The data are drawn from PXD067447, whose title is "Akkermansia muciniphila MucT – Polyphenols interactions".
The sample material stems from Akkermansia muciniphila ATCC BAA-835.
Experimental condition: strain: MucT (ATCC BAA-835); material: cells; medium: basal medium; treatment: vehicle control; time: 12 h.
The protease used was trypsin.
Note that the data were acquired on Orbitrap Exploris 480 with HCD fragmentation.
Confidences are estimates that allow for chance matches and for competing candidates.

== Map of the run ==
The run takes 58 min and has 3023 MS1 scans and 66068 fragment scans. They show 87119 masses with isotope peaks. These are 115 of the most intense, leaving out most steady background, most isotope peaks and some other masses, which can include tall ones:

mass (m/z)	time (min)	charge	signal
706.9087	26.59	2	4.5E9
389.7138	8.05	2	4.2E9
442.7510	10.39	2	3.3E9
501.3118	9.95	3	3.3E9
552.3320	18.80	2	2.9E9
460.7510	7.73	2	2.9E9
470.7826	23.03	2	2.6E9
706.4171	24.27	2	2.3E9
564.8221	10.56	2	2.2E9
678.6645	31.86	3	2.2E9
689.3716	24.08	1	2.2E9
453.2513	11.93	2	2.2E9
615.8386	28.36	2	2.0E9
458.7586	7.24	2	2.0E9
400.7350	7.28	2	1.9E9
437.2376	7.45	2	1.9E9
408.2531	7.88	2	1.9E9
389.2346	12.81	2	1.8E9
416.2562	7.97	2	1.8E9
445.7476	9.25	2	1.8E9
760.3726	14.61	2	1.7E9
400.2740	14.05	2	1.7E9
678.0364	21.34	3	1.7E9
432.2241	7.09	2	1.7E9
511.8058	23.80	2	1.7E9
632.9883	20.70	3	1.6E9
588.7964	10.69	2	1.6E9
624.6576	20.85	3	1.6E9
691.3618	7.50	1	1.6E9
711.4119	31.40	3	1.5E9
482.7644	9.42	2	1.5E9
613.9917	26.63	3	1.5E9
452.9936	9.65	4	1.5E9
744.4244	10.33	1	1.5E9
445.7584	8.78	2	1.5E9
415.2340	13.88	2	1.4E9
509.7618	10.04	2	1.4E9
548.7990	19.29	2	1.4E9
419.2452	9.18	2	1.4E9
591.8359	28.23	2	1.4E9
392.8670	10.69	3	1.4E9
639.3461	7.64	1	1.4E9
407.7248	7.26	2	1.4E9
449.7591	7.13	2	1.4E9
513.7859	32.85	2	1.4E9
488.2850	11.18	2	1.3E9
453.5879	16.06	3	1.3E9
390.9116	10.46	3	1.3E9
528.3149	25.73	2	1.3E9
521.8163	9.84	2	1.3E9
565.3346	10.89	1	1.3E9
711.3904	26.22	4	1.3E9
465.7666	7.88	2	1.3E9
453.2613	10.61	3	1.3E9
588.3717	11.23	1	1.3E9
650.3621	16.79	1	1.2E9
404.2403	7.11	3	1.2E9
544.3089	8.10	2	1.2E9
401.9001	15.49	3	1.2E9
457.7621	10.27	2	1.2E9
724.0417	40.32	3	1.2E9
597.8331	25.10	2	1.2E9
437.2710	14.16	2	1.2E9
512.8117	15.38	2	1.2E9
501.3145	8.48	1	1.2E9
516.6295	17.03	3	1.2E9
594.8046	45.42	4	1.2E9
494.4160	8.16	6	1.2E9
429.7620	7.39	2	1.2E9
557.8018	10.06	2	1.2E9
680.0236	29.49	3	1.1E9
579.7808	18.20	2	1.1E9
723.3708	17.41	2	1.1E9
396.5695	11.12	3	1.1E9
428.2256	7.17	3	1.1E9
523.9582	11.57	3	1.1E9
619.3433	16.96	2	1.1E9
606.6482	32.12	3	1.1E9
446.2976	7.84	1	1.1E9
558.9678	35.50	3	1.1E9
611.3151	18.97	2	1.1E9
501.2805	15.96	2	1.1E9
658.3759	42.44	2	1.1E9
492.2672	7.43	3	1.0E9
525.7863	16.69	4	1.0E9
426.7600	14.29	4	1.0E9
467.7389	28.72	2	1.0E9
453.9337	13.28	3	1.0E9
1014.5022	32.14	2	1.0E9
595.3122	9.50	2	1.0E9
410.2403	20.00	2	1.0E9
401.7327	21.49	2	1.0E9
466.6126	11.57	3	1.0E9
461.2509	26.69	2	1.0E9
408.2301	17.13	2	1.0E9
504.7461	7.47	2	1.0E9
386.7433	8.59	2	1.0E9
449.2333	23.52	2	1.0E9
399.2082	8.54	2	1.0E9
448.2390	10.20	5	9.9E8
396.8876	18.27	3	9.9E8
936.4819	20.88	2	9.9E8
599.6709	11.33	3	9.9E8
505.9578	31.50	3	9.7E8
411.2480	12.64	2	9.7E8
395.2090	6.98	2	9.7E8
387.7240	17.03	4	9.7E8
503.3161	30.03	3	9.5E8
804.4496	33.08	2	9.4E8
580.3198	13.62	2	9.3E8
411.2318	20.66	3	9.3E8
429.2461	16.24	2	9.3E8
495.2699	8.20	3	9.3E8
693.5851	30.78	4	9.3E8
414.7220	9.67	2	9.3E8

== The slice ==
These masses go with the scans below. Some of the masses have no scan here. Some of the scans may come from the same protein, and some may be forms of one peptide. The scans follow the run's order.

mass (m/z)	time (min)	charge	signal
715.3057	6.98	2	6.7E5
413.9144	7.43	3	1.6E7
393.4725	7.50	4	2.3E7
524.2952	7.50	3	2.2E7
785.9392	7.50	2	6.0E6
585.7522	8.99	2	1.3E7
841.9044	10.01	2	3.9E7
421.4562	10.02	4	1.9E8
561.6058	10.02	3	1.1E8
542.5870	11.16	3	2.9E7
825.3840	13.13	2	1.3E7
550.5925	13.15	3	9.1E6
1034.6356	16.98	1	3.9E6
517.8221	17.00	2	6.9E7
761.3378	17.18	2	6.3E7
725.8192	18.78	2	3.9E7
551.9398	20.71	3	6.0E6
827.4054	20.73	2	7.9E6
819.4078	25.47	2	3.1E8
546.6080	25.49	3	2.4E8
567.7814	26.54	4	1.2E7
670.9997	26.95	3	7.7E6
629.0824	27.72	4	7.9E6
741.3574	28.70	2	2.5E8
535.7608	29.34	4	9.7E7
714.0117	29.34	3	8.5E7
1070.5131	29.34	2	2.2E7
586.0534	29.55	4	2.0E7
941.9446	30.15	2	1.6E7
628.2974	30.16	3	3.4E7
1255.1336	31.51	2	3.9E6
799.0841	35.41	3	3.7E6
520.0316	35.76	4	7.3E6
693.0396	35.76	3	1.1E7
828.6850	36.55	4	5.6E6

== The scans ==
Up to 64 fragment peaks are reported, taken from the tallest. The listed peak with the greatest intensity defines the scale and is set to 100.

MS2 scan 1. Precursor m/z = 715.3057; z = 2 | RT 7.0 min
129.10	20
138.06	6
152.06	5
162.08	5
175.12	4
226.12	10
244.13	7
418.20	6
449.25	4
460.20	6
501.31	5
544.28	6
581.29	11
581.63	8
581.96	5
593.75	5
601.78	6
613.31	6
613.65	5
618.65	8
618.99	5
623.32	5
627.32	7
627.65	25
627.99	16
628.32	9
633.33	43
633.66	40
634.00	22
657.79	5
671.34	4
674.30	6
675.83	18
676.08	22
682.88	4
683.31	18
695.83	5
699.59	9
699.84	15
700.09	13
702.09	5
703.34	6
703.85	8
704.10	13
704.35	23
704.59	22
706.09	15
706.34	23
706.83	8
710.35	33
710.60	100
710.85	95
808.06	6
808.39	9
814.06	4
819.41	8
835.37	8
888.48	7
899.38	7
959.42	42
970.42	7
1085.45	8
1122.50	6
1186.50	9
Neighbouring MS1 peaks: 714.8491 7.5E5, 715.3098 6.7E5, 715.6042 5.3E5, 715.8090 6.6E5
Rank 1: DKTDAGMM[Oxidation]DC[Propionamide]KK (prob. 20%); or DKTDAGM[Oxidation]MDC[Propionamide]KK (prob. 15%)
The peaks do not settle the modification site.
Ion assignments (top candidate): 129.10: y1-18 | 226.12: b2-18 | 1186.50: y10 | 1085.45: y9 | 970.42: y8 | 244.13: b2 | 899.38: y7 | 1122.50: y10-64 | 460.20: b4 | 593.75: y10^2 | 657.79: y11^2 | 449.25: y3

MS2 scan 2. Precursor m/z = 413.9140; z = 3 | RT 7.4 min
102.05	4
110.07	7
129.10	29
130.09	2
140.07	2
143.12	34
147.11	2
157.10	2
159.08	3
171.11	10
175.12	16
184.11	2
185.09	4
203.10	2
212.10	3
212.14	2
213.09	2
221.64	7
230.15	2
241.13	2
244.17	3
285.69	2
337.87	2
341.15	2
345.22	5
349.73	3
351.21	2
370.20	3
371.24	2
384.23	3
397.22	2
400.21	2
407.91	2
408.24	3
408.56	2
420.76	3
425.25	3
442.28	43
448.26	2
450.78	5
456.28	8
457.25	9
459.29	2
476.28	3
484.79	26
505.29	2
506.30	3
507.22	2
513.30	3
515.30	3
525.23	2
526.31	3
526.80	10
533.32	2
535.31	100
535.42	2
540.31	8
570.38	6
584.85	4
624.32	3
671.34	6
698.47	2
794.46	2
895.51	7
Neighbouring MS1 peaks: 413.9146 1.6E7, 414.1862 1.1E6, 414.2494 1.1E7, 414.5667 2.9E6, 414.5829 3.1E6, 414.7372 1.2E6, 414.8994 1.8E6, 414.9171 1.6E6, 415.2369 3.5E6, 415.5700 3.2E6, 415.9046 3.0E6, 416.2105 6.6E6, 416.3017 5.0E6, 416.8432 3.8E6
Rank 1: unassigned

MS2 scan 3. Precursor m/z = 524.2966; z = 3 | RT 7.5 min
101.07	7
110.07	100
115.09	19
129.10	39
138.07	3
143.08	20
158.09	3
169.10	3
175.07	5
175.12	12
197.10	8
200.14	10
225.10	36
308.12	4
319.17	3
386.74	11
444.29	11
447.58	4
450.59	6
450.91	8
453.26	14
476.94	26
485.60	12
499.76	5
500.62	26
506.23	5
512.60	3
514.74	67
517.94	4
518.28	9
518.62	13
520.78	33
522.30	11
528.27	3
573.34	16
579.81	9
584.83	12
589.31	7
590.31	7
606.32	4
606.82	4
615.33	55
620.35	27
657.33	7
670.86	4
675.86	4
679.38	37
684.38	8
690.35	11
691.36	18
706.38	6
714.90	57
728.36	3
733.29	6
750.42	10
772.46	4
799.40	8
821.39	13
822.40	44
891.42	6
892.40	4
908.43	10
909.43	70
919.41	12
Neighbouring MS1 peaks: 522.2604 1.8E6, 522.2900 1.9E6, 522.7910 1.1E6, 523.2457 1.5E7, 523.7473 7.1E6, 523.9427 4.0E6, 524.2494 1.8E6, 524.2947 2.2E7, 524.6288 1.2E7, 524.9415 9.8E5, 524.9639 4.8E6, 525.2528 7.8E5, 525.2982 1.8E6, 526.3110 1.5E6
Rank 1: AAAKADRDAKEGVIR (prob. 99%)
Ion assignments: 714.90: y13^2 | 615.33: y11^2 | 679.38: y12^2 | 500.62: y14^3 | 476.94: y13^3 | 143.08: b2 | 115.09: a2 | 573.34: y5 | 453.26: y12^3 | 518.62: precursor-17^3 | 175.12: y1 | 444.29: y4 | 522.30: y9^2 | 386.74: y7^2 | 750.42: y14^2 | 579.81: y10^2 | 684.38: b7 | 799.40: b8 | 706.38: y13-17^2 | 772.46: y7 | 606.82: y11-17^2 | 670.86: y12-17^2 | 606.32: y11-18^2 | 528.27: b6 | 158.09: y1-17
Likely interfering peptide: HSMTGNVSGR (2+), giving 225.10: b2 | 319.17: y3 | 589.31: y6 | 690.35: y7 | 821.39: y8 | 908.43: y9

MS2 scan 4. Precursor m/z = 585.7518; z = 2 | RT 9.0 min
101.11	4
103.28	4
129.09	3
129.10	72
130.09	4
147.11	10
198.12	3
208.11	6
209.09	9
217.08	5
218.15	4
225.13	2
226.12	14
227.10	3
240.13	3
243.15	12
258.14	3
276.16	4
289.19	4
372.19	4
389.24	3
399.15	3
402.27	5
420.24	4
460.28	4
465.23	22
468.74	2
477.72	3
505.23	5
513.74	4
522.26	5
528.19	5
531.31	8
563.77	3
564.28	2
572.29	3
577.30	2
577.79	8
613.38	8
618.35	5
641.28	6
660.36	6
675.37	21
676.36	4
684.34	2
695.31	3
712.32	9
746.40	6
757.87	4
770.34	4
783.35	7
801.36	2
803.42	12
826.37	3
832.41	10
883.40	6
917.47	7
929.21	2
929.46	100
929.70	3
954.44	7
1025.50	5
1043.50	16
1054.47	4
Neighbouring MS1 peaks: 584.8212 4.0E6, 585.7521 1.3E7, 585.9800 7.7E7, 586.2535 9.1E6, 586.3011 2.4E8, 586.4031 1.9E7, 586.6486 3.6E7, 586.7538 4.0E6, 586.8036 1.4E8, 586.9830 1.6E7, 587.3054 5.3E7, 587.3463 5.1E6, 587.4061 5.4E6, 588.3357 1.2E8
Rank 1: TDAGMMDC[Propionamide]KK (prob. 40%)
Ion assignments: 129.10: y1-18 | 147.11: y1 | 883.40: y7 | 217.08: b2 | 130.09: y1-17 | 101.11: Imm-K | 477.72: y8^2 | 695.31: y5 | 826.37: y6 | 564.28: y4

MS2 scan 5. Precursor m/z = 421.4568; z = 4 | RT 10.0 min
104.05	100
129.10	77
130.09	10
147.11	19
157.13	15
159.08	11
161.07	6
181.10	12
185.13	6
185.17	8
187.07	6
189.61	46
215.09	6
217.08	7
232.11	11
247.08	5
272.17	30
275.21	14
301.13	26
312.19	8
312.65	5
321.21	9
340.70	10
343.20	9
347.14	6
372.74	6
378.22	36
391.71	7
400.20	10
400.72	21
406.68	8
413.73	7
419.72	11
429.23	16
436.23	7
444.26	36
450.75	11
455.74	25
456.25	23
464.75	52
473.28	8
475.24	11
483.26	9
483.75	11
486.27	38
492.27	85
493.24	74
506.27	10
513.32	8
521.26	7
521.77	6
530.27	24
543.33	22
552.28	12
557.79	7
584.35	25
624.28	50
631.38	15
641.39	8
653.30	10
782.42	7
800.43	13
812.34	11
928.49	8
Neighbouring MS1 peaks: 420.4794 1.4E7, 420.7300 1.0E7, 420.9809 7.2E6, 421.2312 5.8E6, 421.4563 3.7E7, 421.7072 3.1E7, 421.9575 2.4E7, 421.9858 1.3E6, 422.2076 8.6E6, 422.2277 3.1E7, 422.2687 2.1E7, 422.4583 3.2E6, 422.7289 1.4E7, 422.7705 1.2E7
Rank 1: ALRDKTDAGMMDCKK (prob. 99%)
Ion assignments: 104.05: Imm-M | 129.10: y1-18 | 493.24: y4 | 464.75: b9^2 | 624.28: y5 | 189.61: y3^2 | 378.22: y3 | 584.35: b5 | 455.74: b9-18^2 | 530.27: b10^2 | 400.72: b7^2 | 147.11: y1 | 157.13: a2 | 275.21: y2 | 800.43: b7 | 181.10: y3-17^2 | 159.08: internal-DA-28 | 232.11: internal-CK | 812.34: y7 | 475.24: y4-18 | 130.09: y1-17 | 653.30: b12^2 | 343.20: b6^2 | 928.49: b9 | 513.32: internal-LRDK | 406.68: y7^2 | 521.26: b10-18^2 | 217.08: internal-TD | 391.71: b7-18^2 | 436.23: b8^2 | 782.42: b7-18 | 347.14: internal-DCK | 185.13: b2 | 187.07: internal-DA | 312.65: y5^2 | 247.08: internal-MD

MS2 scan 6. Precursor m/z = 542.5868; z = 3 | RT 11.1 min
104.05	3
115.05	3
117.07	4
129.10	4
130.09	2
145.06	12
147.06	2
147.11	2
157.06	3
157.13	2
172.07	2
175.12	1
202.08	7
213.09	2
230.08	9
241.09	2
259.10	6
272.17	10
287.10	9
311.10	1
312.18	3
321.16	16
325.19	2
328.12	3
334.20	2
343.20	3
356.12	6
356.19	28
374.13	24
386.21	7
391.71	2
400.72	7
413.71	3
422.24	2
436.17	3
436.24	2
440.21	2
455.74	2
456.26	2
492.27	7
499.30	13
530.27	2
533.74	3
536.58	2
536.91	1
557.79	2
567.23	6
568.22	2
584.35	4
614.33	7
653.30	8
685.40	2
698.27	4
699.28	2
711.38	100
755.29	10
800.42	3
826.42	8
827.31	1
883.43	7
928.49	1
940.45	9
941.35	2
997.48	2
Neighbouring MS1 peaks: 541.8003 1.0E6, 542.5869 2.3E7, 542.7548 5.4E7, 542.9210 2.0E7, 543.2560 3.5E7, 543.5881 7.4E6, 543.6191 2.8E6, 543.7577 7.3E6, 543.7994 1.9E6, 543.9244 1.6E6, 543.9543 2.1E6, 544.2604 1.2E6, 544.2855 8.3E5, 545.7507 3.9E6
Relative to scan 5, this peptide measures about 57.06 Da lighter. Recurring here: scan 5's b5, b6^2, b7, b7^2, b9, b10^2, b12^2 and y1. Shifted by that mass: that scan's y3 to 321.16 (y2 here), y5 to 567.23 (y4 here), y7 to 755.29 (y6 here).
Rank 1: ALRDKTDAGMMDC[Propionamide]K (prob. 90%)
Ion assignments: 321.16: y2 | 755.29: y6 | 653.30: b12^2 | 400.72: b7^2 | 567.23: y4 | 584.35: b5 | 129.10: y1-18 | 698.27: y5 | 800.42: b7 | 104.05: Imm-M | 343.20: b6^2 | 941.35: y8 | 157.13: a2 | 147.11: y1 | 391.71: b7-18^2 | 456.26: b4 | 530.27: b10^2 | 536.58: precursor-18^3 | 685.40: b6 | 130.09: y1-17 | 455.74: b9-18^2 | 334.20: b6-18^2 | 536.91: precursor-17^3 | 928.49: b9

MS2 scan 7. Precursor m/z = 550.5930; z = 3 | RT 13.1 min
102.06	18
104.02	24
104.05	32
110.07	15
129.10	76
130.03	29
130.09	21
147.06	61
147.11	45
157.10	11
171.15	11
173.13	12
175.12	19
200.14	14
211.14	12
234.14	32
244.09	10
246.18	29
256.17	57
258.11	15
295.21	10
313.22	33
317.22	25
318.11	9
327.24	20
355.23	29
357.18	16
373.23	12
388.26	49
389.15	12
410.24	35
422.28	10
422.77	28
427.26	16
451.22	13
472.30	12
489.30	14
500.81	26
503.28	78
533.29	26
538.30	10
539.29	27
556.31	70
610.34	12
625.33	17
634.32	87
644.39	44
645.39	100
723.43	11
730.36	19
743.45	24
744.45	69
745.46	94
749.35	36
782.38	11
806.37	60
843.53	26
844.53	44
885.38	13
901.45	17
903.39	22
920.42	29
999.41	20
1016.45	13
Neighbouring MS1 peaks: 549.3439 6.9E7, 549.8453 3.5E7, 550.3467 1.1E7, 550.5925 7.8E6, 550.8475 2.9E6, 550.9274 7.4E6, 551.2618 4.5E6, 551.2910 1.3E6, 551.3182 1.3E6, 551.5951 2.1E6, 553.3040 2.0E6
Rank 1: KALNEC[Propionamide]NGDMDAAVK (prob. 90%)
Ion assignments: 634.32: y6 | 503.28: y5 | 129.10: y1-18 | 556.31: b5 | 806.37: y8 | 388.26: y4 | 147.11: y1 | 749.35: y7 | 410.24: b4-17 | 313.22: b3 | 104.05: Imm-M | 246.18: y2 | 920.42: y9 | 539.29: b5-17 | 317.22: y3 | 903.39: y9-17 | 130.09: y1-17 | 999.41: b9-17 | 730.36: b6 | 102.06: Imm-E | 357.18: internal-LNE | 200.14: b2 | 1016.45: b9 | 389.15: internal-MDAA | 244.09: internal-NE | 538.30: b5-18 | 295.21: b3-18 | 318.11: internal-MDA

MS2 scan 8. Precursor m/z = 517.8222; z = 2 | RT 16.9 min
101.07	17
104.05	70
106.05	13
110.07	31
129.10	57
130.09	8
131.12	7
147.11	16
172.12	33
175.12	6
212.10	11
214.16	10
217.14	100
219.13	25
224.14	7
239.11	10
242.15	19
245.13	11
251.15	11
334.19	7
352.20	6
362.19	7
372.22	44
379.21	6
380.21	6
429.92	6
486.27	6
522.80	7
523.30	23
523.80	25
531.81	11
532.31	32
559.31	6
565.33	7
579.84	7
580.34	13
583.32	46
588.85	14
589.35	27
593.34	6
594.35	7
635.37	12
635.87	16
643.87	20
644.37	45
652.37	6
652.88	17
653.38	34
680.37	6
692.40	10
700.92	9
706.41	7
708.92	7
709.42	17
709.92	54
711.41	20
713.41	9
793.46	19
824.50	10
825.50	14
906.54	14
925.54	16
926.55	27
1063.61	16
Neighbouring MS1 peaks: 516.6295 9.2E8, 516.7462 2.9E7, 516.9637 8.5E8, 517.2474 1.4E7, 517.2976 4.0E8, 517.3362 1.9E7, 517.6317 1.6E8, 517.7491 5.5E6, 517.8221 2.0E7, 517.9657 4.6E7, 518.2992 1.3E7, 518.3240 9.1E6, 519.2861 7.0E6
Rank 1: KLLDYVKR (prob. 90%)
Ion assignments: 793.46: y6 | 906.54: y7 | 565.33: y4 | 175.12: y1 | 680.37: y5
Likely interfering peptide: MLQLHTIKPNPGAK (3+), giving 147.11: y1 | 245.13: b2 | 372.22: y4 | 486.27: y5 | 583.32: y6 | 711.41: y7 | 824.50: y8

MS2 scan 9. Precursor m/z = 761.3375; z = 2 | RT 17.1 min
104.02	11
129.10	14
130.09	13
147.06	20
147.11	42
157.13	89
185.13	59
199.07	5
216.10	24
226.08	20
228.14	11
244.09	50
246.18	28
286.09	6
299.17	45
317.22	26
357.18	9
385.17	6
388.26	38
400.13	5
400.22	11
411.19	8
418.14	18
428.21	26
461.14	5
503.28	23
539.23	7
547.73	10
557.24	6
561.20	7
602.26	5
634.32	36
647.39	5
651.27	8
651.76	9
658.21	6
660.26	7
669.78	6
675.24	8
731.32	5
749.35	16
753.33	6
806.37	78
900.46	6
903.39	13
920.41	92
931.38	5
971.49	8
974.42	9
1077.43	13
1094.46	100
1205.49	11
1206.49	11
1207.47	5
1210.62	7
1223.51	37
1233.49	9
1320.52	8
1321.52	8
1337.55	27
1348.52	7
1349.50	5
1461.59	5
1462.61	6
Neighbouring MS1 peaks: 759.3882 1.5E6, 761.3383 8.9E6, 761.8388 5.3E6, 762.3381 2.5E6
Relative to scan 7, the neutral mass is about 128.10 Da lighter. Recurring here: that scan's y2, y3, y4, y5, y6, y7, y8 and y9. Shifted by that mass: that scan's b3 to 185.13 (b2 here), b5 to 428.21 (b4 here), b6 to 602.26 (b5 here).
Rank 1: ALNEC[Propionamide]NGDMDAAVK (prob. 90%)
Ion assignments: 1094.46: y10 | 920.41: y9 | 157.13: a2 | 806.37: y8 | 185.13: b2 | 244.09: internal-NE | 299.17: b3 | 147.11: y1 | 388.26: y4 | 1223.51: y11 | 634.32: y6 | 246.18: y2 | 1337.55: y12 | 428.21: b4 | 317.22: y3 | 216.10: internal-NE-28 | 503.28: y5 | 226.08: internal-NE-18 | 418.14: internal-NEC[Propionamide] | 749.35: y7 | 129.10: y1-18 | 1077.43: y10-17 | 903.39: y9-17 | 130.09: y1-17 | 1206.49: y11-18 iso1 | 228.14: internal-LN | 1205.49: y11-18 | 400.22: a4 | 547.73: y10^2 | 357.18: internal-LNE | 1321.52: y12-17 iso1 | 411.19: b4-17 | 1320.52: y12-17 | 400.13: internal-NEC[Propionamide]-18 | 602.26: b5 | 461.14: internal-C[Propionamide]NGD

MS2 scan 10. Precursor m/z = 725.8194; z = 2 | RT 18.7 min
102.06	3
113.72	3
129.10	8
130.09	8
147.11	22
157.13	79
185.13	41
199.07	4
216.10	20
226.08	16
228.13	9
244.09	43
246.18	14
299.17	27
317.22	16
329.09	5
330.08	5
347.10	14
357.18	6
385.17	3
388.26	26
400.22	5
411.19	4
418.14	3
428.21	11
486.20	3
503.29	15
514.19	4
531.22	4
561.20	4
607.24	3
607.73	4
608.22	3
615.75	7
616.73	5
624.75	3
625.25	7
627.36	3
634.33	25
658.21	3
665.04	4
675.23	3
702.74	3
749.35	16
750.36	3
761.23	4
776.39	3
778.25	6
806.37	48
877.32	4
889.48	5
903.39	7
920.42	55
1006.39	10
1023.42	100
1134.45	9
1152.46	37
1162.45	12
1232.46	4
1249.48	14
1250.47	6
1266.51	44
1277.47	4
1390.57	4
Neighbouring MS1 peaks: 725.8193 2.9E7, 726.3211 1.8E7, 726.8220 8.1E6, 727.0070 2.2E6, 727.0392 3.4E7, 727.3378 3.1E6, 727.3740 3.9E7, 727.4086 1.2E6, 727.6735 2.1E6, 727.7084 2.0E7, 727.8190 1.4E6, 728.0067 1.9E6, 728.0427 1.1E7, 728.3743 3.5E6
Against scan 9, this peptide measures about 71.04 Da lighter. Shared peaks include that scan's y2, y3, y4, y5, y6, y7, y8 and y9. Shifted by that mass: that scan's b5 to 531.22, y10 to 1023.42, y11 to 1152.46, y12 to 1266.51.
Rank 1: ALNECNGDMDAAVK (prob. 99%)
Ion assignments: 1023.42: y10 | 157.13: a2 | 920.42: y9 | 806.37: y8 | 1266.51: y12 | 244.09: internal-NE | 185.13: b2 | 1152.46: y11 | 299.17: b3 | 388.26: y4 | 634.33: y6 | 147.11: y1 | 216.10: internal-NE-28 | 226.08: internal-NE-18 | 749.35: y7 | 317.22: y3 | 503.29: y5 | 246.18: y2 | 1249.48: y12-17 | 347.10: internal-NEC | 428.21: b4 | 1006.39: y10-17 | 228.13: internal-LN | 1134.45: y11-18 | 130.09: y1-17 | 129.10: y1-18 | 625.25: y12-17^2 | 903.39: y9-17 | 357.18: internal-LNE | 329.09: internal-NEC-18 | 400.22: a4 | 411.19: b4-17 | 531.22: b5 | 514.19: b5-17 | 418.14: internal-NGDM | 102.06: Imm-E | 624.75: y12-18^2

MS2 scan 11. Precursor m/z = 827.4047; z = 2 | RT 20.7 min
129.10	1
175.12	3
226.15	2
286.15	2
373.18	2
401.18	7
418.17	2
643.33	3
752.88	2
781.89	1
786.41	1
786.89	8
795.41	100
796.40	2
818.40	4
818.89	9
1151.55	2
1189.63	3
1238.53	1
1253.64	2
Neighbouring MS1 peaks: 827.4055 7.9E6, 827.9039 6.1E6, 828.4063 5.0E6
Rank 1: REDM[Oxidation]AQYQSLIQR (prob. 90%)
Ion assignments: 795.41: precursor-64^2 | 818.89: precursor-17^2 | 401.18: b3 | 818.40: precursor-18^2 | 175.12: y1 | 1189.63: y10-64 | 1253.64: y10 | 286.15: b2 | 373.18: a3

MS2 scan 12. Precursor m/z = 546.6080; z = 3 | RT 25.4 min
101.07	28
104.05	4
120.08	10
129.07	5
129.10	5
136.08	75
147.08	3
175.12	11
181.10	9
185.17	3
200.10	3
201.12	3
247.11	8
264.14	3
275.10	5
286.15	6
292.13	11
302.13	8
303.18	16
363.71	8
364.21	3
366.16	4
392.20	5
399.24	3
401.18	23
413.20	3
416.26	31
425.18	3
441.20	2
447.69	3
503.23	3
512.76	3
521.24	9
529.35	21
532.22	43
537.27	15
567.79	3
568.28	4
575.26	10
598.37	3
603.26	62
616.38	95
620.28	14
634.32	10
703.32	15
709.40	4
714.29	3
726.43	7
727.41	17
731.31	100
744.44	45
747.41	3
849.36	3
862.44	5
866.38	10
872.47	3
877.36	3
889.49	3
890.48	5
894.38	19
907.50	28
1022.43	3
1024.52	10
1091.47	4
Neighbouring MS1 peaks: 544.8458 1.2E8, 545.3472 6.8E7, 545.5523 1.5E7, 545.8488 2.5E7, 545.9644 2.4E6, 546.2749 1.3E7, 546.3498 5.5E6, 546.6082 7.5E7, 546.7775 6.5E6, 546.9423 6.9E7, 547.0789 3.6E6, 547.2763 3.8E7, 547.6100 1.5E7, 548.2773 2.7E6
Against scan 11, the neutral mass is about 15.99 Da lighter. Recurring here: that scan's b2, b3 and y1.
Rank 1: REDMAQYQSLIQR (prob. 99%)
Ion assignments: 731.31: b6 | 616.38: y5 | 136.08: Imm-Y | 603.26: b5 | 744.44: y6 | 532.22: b4 | 416.26: y3 | 907.50: y7 | 101.07: Imm-Q | 401.18: b3 | 529.35: y4 | 894.38: b7 | 727.41: y6-17 | 303.18: y2 | 703.32: a6 | 292.13: internal-QY | 175.12: y1 | 866.38: a7 | 575.26: a5 | 302.13: b5^2 | 363.71: y6-18^2 | 726.43: y6-18 | 286.15: b2 | 890.48: y7-17 | 366.16: b6^2 | 104.05: Imm-M | 447.69: b7^2 | 200.10: internal-AQ | 264.14: internal-QY-28 | 399.24: y3-17 | 889.49: y7-18 | 364.21: y6-17^2 | 1022.43: b8 | 714.29: b6-17 | 877.36: b7-17 | 201.12: internal-SL | 598.37: y5-18

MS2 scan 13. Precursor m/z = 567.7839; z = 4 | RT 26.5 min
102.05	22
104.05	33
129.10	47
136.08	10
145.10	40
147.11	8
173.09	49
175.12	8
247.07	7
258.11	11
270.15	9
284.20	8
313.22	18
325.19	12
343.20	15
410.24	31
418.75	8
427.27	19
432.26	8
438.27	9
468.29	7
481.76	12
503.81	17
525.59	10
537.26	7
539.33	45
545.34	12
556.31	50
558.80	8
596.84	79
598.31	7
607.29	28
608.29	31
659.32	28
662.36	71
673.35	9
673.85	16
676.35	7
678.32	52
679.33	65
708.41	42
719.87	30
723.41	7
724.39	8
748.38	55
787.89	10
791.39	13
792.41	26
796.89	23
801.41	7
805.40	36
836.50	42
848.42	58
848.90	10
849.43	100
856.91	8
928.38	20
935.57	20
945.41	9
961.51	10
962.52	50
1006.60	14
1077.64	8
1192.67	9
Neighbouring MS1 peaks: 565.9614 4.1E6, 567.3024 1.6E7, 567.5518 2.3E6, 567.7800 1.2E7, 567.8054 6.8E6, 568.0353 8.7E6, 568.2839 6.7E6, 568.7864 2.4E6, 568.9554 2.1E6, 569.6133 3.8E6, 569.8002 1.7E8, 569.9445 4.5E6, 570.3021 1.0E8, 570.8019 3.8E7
Compared with scan 7, the neutral mass is about 618.35 Da heavier. The peaks in common include scan 7's b3, b5 and y1. Moved by the same mass: that scan's y3 to 935.57 (y7 here), y4 to 1006.60 (y8 here).
Rank 1: KALNECNGDMDAAVKYLREK (prob. 99%)
Ion assignments: 596.84: y10^2 | 662.36: y11^2 | 748.38: y13^2 | 556.31: b5 | 129.10: y1-18 | 539.33: y9^2 | 708.41: y5 | 836.50: y6 | 805.40: y14^2 | 104.05: Imm-M | 410.24: b4-17 | 719.87: y12^2 | 659.32: b6 | 796.89: y14-17^2 | 102.05: Imm-E | 935.57: y7 | 928.38: b9-17 | 427.27: b4 | 313.22: b3 | 503.81: y8^2 | 1006.60: y8 | 545.34: y4 | 258.11: internal-DAA | 136.08: Imm-Y | 1192.67: y10 | 945.41: b9 | 270.15: b5-17^2 | 432.26: y3 | 856.91: y15^2 | 1077.64: y9 | 147.11: y1 | 418.75: y6^2 | 468.29: y7^2 | 247.07: internal-DM

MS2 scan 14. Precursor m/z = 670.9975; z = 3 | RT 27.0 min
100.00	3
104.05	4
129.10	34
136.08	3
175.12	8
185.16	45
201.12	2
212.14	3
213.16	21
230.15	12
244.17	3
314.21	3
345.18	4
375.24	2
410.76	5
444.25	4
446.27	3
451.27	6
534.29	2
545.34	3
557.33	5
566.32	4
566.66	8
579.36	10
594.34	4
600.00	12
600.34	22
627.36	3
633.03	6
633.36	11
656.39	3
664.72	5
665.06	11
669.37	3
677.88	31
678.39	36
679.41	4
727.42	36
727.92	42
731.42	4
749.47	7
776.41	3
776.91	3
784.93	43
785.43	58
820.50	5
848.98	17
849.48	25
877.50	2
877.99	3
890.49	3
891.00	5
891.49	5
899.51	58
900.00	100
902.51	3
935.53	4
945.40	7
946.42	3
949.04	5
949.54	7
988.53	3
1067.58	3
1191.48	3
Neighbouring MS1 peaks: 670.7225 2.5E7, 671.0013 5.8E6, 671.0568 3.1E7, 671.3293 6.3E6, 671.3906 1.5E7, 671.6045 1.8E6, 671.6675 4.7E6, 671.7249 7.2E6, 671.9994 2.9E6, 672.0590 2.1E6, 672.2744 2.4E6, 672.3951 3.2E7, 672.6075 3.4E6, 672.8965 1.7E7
Relative to scan 13, the neutral mass is about 257.14 Da lighter. Recurring here: that scan's b9. Shifted by that mass, divided by the ion's charge: scan 13's y3 to 175.12 (y1 here), y5 to 451.27 (y3 here), y6 to 579.36 (y4 here), y8 to 749.47 (y6 here), y8^2 to 375.24 (y6^2 here).
Rank 1: KALNECNGDMDAAVKYLR (prob. 90%)
Ion assignments: 579.36: y4 | 175.12: y1 | 945.40: b9 | 749.47: y6 | 451.27: y3 | 410.76: y7^2 | 820.50: y7 | 935.53: y8 | 104.05: Imm-M | 136.08: Imm-Y | 1191.48: b11 | 375.24: y6^2
Likely interfering peptide: LVTKDVPIRQEWVGTLR (3+), giving 213.16: b2 | 314.21: b3 | 446.27: y4 | 545.34: y5 | 557.33: b5 | 731.42: y6 | 988.53: y8

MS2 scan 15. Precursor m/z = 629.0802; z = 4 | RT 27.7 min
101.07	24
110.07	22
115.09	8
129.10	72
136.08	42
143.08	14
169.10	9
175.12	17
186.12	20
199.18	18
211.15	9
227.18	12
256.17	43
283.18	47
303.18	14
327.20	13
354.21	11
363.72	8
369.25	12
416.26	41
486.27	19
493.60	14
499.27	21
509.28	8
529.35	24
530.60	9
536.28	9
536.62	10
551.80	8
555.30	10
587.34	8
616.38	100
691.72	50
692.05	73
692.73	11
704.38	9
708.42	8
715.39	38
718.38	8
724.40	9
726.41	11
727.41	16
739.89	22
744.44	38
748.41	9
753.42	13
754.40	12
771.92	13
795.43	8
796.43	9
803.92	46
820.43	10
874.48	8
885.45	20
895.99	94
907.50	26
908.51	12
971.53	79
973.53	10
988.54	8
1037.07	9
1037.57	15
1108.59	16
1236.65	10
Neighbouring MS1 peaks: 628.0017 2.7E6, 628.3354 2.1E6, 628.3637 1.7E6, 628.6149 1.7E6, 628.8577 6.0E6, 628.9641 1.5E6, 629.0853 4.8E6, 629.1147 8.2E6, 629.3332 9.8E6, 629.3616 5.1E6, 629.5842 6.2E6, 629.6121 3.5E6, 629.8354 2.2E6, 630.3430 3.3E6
Compared with scan 12, this peptide measures about 875.49 Da heavier. The peaks in common include that scan's y1, y2, y3, y4, y5, y6 and y7. Moved by the same mass, divided by the ion's charge: scan 12's b5^2 to 739.89 (b12^2 here), b6^2 to 803.92 (b13^2 here), b7^2 to 885.45 (b14^2 here).
Rank 1: KLLDYVKREDM[Oxidation]AQYQSLIQR (prob. 90%)
Ion assignments: 616.38: y5 | 803.92: b13^2 | 136.08: Imm-Y | 416.26: y3 | 715.39: b6-17 | 744.44: y6 | 907.50: y7 | 101.07: Imm-Q | 529.35: y4 | 739.89: b12^2 | 885.45: b14^2 | 175.12: y1 | 727.41: y6-17 | 493.60: b12^3 | 303.18: y2 | 536.62: b13^3 iso1 | 704.38: b11^2 | 536.28: b13^3 | 509.28: y8-18^2 | 363.72: y6-18^2
Likely interfering peptide: AAIIAPGKPSVTAVQHPGVMAVIER (4+), giving 143.08: b2 | 256.17: b3 | 369.25: b4 | 971.53: y9 | 1108.59: y10 | 1236.65: y11

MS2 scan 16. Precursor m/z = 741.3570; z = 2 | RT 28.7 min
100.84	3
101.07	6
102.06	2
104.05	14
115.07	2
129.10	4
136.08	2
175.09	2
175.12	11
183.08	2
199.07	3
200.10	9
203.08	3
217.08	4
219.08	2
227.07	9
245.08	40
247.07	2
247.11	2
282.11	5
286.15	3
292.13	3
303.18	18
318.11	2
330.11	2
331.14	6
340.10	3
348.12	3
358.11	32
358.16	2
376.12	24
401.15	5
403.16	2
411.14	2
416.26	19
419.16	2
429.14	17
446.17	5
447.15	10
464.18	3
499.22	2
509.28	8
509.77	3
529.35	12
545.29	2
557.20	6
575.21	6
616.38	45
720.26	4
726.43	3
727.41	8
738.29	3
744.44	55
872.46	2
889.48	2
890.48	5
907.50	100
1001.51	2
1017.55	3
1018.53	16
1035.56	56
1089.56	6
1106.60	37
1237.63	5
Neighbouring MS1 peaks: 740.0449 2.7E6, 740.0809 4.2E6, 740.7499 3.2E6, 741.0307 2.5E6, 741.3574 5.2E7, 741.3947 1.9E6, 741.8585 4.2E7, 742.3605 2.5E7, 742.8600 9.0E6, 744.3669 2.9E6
Compared with scan 12, the neutral mass is about 156.10 Da lighter. The peaks in common include scan 12's y1, y2, y3, y4, y5, y6 and y7. Shifted by that mass: scan 12's b3 to 245.08 (b2 here), b4 to 376.12 (b3 here), b5 to 447.15 (b4 here), b6 to 575.21 (b5 here).
Rank 1: EDMAQYQSLIQR (prob. 99%)
Ion assignments: 907.50: y7 | 1035.56: y8 | 744.44: y6 | 616.38: y5 | 245.08: b2 | 1106.60: y9 | 358.11: b3-18 | 376.12: b3 | 416.26: y3 | 303.18: y2 | 429.14: b4-18 | 1018.53: y8-17 | 104.05: Imm-M | 529.35: y4 | 175.12: y1 | 447.15: b4 | 227.07: b2-18 | 200.10: internal-AQ | 509.28: y8-18^2 | 727.41: y6-17 | 331.14: internal-MAQ | 557.20: b5-18 | 1089.56: y9-17 | 101.07: Imm-Q | 575.21: b5 | 1237.63: y10 | 446.17: internal-DMAQ | 890.48: y7-17 | 217.08: a2 | 720.26: b6-18 | 509.77: y8-17^2 | 726.43: y6-18 | 286.15: y2-17 | 203.08: internal-MA | 348.12: a3 | 1017.55: y8-18 | 292.13: internal-QY | 247.07: internal-DM | 419.16: a4 | 175.09: internal-MA-28 | 318.11: internal-DMA | 102.06: a1 | 889.48: y7-18 | 136.08: Imm-Y | 545.29: y9-17^2 | 219.08: internal-DM-28

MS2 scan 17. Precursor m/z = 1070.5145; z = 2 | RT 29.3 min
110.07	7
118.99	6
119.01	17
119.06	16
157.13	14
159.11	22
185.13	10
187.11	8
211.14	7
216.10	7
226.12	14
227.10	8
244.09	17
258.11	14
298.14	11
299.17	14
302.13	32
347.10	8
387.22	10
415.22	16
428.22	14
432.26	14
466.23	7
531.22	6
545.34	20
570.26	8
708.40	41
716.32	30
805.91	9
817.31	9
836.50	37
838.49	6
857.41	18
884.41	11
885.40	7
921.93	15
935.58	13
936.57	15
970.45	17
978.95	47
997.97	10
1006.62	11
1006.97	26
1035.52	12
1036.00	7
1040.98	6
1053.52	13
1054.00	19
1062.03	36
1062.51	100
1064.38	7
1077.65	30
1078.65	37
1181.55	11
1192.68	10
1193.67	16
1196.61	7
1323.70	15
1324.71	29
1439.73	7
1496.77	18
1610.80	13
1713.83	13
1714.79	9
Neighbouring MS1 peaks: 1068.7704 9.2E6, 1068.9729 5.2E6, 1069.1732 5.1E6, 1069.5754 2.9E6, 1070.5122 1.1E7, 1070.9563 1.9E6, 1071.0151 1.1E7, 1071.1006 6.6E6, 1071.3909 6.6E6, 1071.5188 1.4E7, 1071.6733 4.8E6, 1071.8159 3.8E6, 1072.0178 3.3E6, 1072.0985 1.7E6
Against scan 13, this peptide measures about 128.09 Da lighter. The peaks in common include that scan's y3, y4, y5, y6, y7, y8, y9 and y10. Moved by the same mass: that scan's b3 to 185.13 (b2 here), b4 to 299.17 (b3 here), b5 to 428.22 (b4 here), b6 to 531.22 (b5 here), b9 to 817.31 (b8 here).
Rank 1: ALNECNGDMDAAVKYLREK (prob. 99%)
Ion assignments: 708.40: y5 | 836.50: y6 | 1078.65: y9 iso1 | 1077.65: y9 | 545.34: y4 | 1323.70: y11 | 299.17: b3 | 432.26: y3 | 258.11: internal-DAA | 157.13: a2 | 428.22: b4 | 935.58: y7 | 1006.62: y8 | 1192.68: y10 | 185.13: b2 | 817.31: b8 | 347.10: internal-NEC | 531.22: b5

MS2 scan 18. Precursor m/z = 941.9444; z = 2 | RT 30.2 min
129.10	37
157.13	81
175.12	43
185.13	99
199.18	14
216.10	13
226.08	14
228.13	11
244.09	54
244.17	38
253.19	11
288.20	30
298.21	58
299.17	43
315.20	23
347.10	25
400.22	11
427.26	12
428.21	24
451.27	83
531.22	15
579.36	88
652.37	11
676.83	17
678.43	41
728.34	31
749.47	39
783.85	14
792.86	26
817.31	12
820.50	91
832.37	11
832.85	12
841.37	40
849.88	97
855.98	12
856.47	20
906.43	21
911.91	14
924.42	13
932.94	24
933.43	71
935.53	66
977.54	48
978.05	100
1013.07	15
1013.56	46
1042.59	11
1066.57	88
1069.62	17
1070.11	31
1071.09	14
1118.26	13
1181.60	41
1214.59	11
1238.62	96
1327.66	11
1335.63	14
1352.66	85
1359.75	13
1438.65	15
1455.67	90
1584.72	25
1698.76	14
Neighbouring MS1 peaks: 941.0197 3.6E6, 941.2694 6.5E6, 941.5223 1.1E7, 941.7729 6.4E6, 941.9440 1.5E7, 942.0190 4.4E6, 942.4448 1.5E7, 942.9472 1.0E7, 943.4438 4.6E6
Relative to scan 14, this peptide measures about 128.10 Da lighter. Shared peaks include scan 14's y1, y3, y4, y6, y7 and y8.
Rank 1: ALNECNGDMDAAVKYLR (prob. 99%)
Ion assignments: 185.13: b2 | 849.88: y15^2 | 1238.62: y11 | 820.50: y7 | 1455.67: y13 | 579.36: y4 | 1066.57: y9 | 1352.66: y12 | 451.27: y3 | 157.13: a2 | 933.43: precursor-17^2 | 935.53: y8 | 244.09: internal-NE | 299.17: b3 | 175.12: y1 | 1181.60: y10 | 678.43: y5 | 841.37: y15-17^2 | 749.47: y6 | 728.34: y13^2 | 288.20: y2 | 792.86: y14^2 | 347.10: internal-NEC | 1584.72: y14 | 932.94: precursor-18^2 | 428.21: b4 | 906.43: y16^2 | 676.83: y12^2 | 531.22: b5 | 1438.65: y13-17 | 783.85: y14-18^2 | 226.08: internal-NE-18 | 1335.63: y12-17 | 1698.76: y15 | 216.10: internal-NE-28 | 400.22: a4 | 228.13: internal-LN

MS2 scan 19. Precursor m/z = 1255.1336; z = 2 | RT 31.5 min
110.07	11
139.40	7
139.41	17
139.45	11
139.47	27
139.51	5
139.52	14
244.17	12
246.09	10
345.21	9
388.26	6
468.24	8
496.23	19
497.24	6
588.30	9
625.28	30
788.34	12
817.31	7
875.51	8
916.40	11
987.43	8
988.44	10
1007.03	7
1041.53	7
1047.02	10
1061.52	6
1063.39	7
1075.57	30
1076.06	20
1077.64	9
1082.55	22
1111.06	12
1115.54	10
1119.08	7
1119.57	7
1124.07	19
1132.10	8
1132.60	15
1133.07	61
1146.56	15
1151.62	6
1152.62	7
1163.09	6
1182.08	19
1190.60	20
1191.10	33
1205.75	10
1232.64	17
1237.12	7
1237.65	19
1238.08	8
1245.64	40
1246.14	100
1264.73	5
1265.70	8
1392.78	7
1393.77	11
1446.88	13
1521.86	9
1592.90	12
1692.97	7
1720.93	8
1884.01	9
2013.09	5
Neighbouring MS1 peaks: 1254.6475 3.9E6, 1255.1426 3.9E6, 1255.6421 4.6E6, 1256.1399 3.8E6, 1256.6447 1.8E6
Relative to scan 17, this peptide measures about 369.24 Da heavier. The peaks in common include scan 17's b8. Moved by the same mass: that scan's y5 to 1077.64 (y9 here), y6 to 1205.75 (y10 here), y9 to 1446.88 (y13 here), y11 to 1692.97 (y15 here).
Rank 1: ALNECNGDMDAAVKYLREKGIAK (prob. 90%)
Ion assignments: 1246.14: precursor-18^2 | 1182.08: b22^2 | 1146.56: b21^2 | 1446.88: y13 | 988.44: b18-18^2 | 1205.75: y10 | 1077.64: y9 | 817.31: b8 | 1063.39: b10 | 1041.53: y19^2 | 1692.97: y15 | 388.26: y4 | 1163.09: y21^2 | 1061.52: b19^2

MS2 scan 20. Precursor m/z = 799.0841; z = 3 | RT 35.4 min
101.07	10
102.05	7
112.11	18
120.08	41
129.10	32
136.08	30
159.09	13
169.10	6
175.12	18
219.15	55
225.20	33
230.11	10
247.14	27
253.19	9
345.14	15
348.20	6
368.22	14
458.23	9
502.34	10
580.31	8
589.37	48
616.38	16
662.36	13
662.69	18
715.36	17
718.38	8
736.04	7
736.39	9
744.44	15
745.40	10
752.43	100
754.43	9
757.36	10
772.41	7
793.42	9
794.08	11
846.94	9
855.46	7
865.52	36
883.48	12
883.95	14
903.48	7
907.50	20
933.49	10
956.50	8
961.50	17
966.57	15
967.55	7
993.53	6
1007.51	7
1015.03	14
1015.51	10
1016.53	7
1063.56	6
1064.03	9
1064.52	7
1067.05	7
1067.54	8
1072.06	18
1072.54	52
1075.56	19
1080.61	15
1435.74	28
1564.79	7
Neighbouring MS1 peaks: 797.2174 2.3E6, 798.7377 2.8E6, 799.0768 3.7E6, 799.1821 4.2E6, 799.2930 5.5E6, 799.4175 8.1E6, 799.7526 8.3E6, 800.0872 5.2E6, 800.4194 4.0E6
Rank 1: [Delta:H(2)C(2)]-LLDYVKREDMAQYQSLIQR (prob. 40%)
Ion assignments: 225.20: a2 | 136.08: Imm-Y | 907.50: y7 | 112.11: a1 | 175.12: y1 | 616.38: y5 | 744.44: y6 | 368.22: b3 | 101.07: Imm-Q | 253.19: b2 | 102.05: Imm-E

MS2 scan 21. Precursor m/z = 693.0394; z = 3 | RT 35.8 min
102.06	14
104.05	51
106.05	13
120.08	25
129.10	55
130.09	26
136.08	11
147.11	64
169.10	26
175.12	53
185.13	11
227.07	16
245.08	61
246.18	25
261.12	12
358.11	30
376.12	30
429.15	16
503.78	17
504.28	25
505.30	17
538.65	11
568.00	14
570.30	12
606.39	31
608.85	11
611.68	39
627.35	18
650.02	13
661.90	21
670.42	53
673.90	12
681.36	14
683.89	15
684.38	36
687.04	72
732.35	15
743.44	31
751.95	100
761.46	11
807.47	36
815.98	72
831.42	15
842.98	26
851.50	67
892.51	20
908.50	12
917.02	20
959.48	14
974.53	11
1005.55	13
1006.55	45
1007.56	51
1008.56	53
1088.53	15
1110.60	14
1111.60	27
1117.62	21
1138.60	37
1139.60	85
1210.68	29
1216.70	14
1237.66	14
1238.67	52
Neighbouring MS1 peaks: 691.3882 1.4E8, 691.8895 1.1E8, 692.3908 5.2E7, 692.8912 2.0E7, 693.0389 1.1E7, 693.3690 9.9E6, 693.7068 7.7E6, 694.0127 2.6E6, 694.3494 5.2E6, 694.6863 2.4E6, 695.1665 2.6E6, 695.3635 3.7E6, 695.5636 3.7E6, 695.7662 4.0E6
Relative to scan 16, this peptide measures about 595.40 Da heavier. The peaks in common include scan 16's b2, b3 and y1.
Rank 1: EDMAQYQSLIQRLGLRR (prob. 99%)
Ion assignments: 751.95: y12^2 | 687.04: precursor-18^3 | 815.98: y13^2 | 851.50: y14^2 | 245.08: b2 | 175.12: y1 | 670.42: y11^2 | 104.05: Imm-M | 611.68: y15^3 | 807.47: y13-17^2 | 606.39: y10^2 | 743.44: y12-17^2 | 376.12: b3 | 358.11: b3-18 | 842.98: y14-17^2 | 661.90: y11-17^2 | 917.02: y15^2 | 227.07: b2-18 | 429.15: b4-18 | 732.35: b12^2 | 568.00: y14^3 | 102.06: a1 | 650.02: y16^3 | 908.50: y15-17^2 | 136.08: Imm-Y | 974.53: y16^2

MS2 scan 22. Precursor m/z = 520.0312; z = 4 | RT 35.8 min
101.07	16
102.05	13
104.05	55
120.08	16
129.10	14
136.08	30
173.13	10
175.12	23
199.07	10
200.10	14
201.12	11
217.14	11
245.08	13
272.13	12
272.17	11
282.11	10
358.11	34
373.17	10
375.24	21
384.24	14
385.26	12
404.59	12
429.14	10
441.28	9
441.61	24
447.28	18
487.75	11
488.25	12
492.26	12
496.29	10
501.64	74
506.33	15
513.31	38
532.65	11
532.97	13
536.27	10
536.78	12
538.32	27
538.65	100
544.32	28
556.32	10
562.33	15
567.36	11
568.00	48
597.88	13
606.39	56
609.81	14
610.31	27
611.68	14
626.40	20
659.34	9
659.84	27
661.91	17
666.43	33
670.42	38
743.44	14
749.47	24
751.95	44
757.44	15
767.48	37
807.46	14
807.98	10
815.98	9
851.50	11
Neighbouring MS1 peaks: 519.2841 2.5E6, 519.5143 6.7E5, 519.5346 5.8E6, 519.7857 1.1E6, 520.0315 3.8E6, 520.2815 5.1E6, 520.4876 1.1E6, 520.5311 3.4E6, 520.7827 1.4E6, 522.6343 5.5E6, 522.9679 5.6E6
The same neutral mass as scan 21, in a different charge state and at about the same time. Recurring here: scan 21's y1, y10^2, y11^2, y12^2, y13^2, y14^2, y14^3 and y15^3.
Rank 1: EDMAQYQSLIQRLGLRR (prob. 99%)
Ion assignments: 501.64: y12^3 | 606.39: y10^2 | 104.05: Imm-M | 568.00: y14^3 | 751.95: y12^2 | 670.42: y11^2 | 358.11: b3-18 | 136.08: Imm-Y | 544.32: y13^3 | 175.12: y1 | 447.28: y11^3 | 661.91: y11-17^2 | 101.07: Imm-Q | 506.33: y8^2 | 200.10: internal-AQ | 611.68: y15^3 | 807.46: y13-17^2 | 743.44: y12-17^2 | 102.05: a1 | 597.88: y10-17^2 | 245.08: b2 | 404.59: y10^3 | 201.12: internal-SL | 851.50: y14^2 | 429.14: b4-18 | 173.13: internal-SL-28 | 815.98: y13^2 | 441.28: y7-17^2

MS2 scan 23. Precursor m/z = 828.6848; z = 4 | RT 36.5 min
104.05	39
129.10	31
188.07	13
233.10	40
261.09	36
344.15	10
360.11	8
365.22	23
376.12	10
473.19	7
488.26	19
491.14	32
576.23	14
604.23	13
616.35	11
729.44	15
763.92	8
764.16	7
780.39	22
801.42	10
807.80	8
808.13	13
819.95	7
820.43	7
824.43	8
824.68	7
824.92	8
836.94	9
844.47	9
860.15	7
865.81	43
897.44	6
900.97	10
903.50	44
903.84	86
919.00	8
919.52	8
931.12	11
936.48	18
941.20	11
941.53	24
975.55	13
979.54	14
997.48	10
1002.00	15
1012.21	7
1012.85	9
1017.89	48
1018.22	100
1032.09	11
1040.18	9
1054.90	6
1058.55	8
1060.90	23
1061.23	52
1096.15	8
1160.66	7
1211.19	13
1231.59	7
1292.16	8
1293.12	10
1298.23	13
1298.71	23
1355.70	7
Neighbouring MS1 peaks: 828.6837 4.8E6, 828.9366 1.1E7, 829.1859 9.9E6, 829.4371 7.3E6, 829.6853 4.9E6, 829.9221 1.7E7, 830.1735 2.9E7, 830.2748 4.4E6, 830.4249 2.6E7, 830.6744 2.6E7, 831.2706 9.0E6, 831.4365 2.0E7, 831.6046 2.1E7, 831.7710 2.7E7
Rank 1: no peptide assigned

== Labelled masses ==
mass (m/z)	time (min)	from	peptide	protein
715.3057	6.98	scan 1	DKTDAGMM[Oxidation]DC[Propionamide]KK (only a guess)	tsf, if the peptide is right
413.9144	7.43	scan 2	no label	-
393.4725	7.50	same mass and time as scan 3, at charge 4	AAAKADRDAKEGVIR	tsf
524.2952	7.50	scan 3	AAAKADRDAKEGVIR	tsf
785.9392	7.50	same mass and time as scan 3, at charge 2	AAAKADRDAKEGVIR	tsf
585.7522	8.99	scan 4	TDAGMMDC[Propionamide]KK (only a guess)	tsf, if the peptide is right
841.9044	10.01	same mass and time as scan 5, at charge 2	ALRDKTDAGMMDCKK	tsf
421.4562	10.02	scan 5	ALRDKTDAGMMDCKK	tsf
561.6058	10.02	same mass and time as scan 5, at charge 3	ALRDKTDAGMMDCKK	tsf
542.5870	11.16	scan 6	ALRDKTDAGMMDC[Propionamide]K	tsf
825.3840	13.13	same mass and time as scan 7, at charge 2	KALNEC[Propionamide]NGDMDAAVK	tsf
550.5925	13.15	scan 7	KALNEC[Propionamide]NGDMDAAVK	tsf
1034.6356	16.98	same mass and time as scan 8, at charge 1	KLLDYVKR	rpsO
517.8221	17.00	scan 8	KLLDYVKR	rpsO
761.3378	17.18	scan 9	ALNEC[Propionamide]NGDMDAAVK	tsf
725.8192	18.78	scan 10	ALNECNGDMDAAVK	tsf
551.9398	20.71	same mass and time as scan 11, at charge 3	REDM[Oxidation]AQYQSLIQR	rpsO
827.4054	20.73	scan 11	REDM[Oxidation]AQYQSLIQR	rpsO
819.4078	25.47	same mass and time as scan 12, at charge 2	REDMAQYQSLIQR	rpsO
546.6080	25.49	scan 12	REDMAQYQSLIQR	rpsO
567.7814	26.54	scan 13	KALNECNGDMDAAVKYLREK	tsf
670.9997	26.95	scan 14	KALNECNGDMDAAVKYLR	tsf
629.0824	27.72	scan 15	KLLDYVKREDM[Oxidation]AQYQSLIQR	rpsO
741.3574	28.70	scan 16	EDMAQYQSLIQR	rpsO
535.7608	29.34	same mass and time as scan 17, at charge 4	ALNECNGDMDAAVKYLREK	tsf
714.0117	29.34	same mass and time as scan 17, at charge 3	ALNECNGDMDAAVKYLREK	tsf
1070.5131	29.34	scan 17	ALNECNGDMDAAVKYLREK	tsf
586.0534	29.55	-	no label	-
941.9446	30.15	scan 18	ALNECNGDMDAAVKYLR	tsf
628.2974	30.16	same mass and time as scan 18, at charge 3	ALNECNGDMDAAVKYLR	tsf
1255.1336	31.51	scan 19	ALNECNGDMDAAVKYLREKGIAK	tsf
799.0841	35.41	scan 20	[Delta:H(2)C(2)]-LLDYVKREDMAQYQSLIQR (only a guess)	rpsO, if the peptide is right
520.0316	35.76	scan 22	EDMAQYQSLIQRLGLRR	rpsO
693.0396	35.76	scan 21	EDMAQYQSLIQRLGLRR	rpsO
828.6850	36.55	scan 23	no label	-

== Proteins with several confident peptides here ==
- Scans 3, 5, 6, 7, 9, 10, 13, 14, 17, 18 and 19: 10 peptides of Elongation factor Ts (tsf, B2UPX5). These scans cover residues 11-63 of its 292 residues. Scans 1 and 4 may belong here too.
- Scans 8, 11, 12, 15, 16, 21 and 22: 5 peptides of Small ribosomal subunit protein uS15 (rpsO, B2UNB0). These scans cover residues 60-84 of its 84 residues. Scan 20 may belong here too.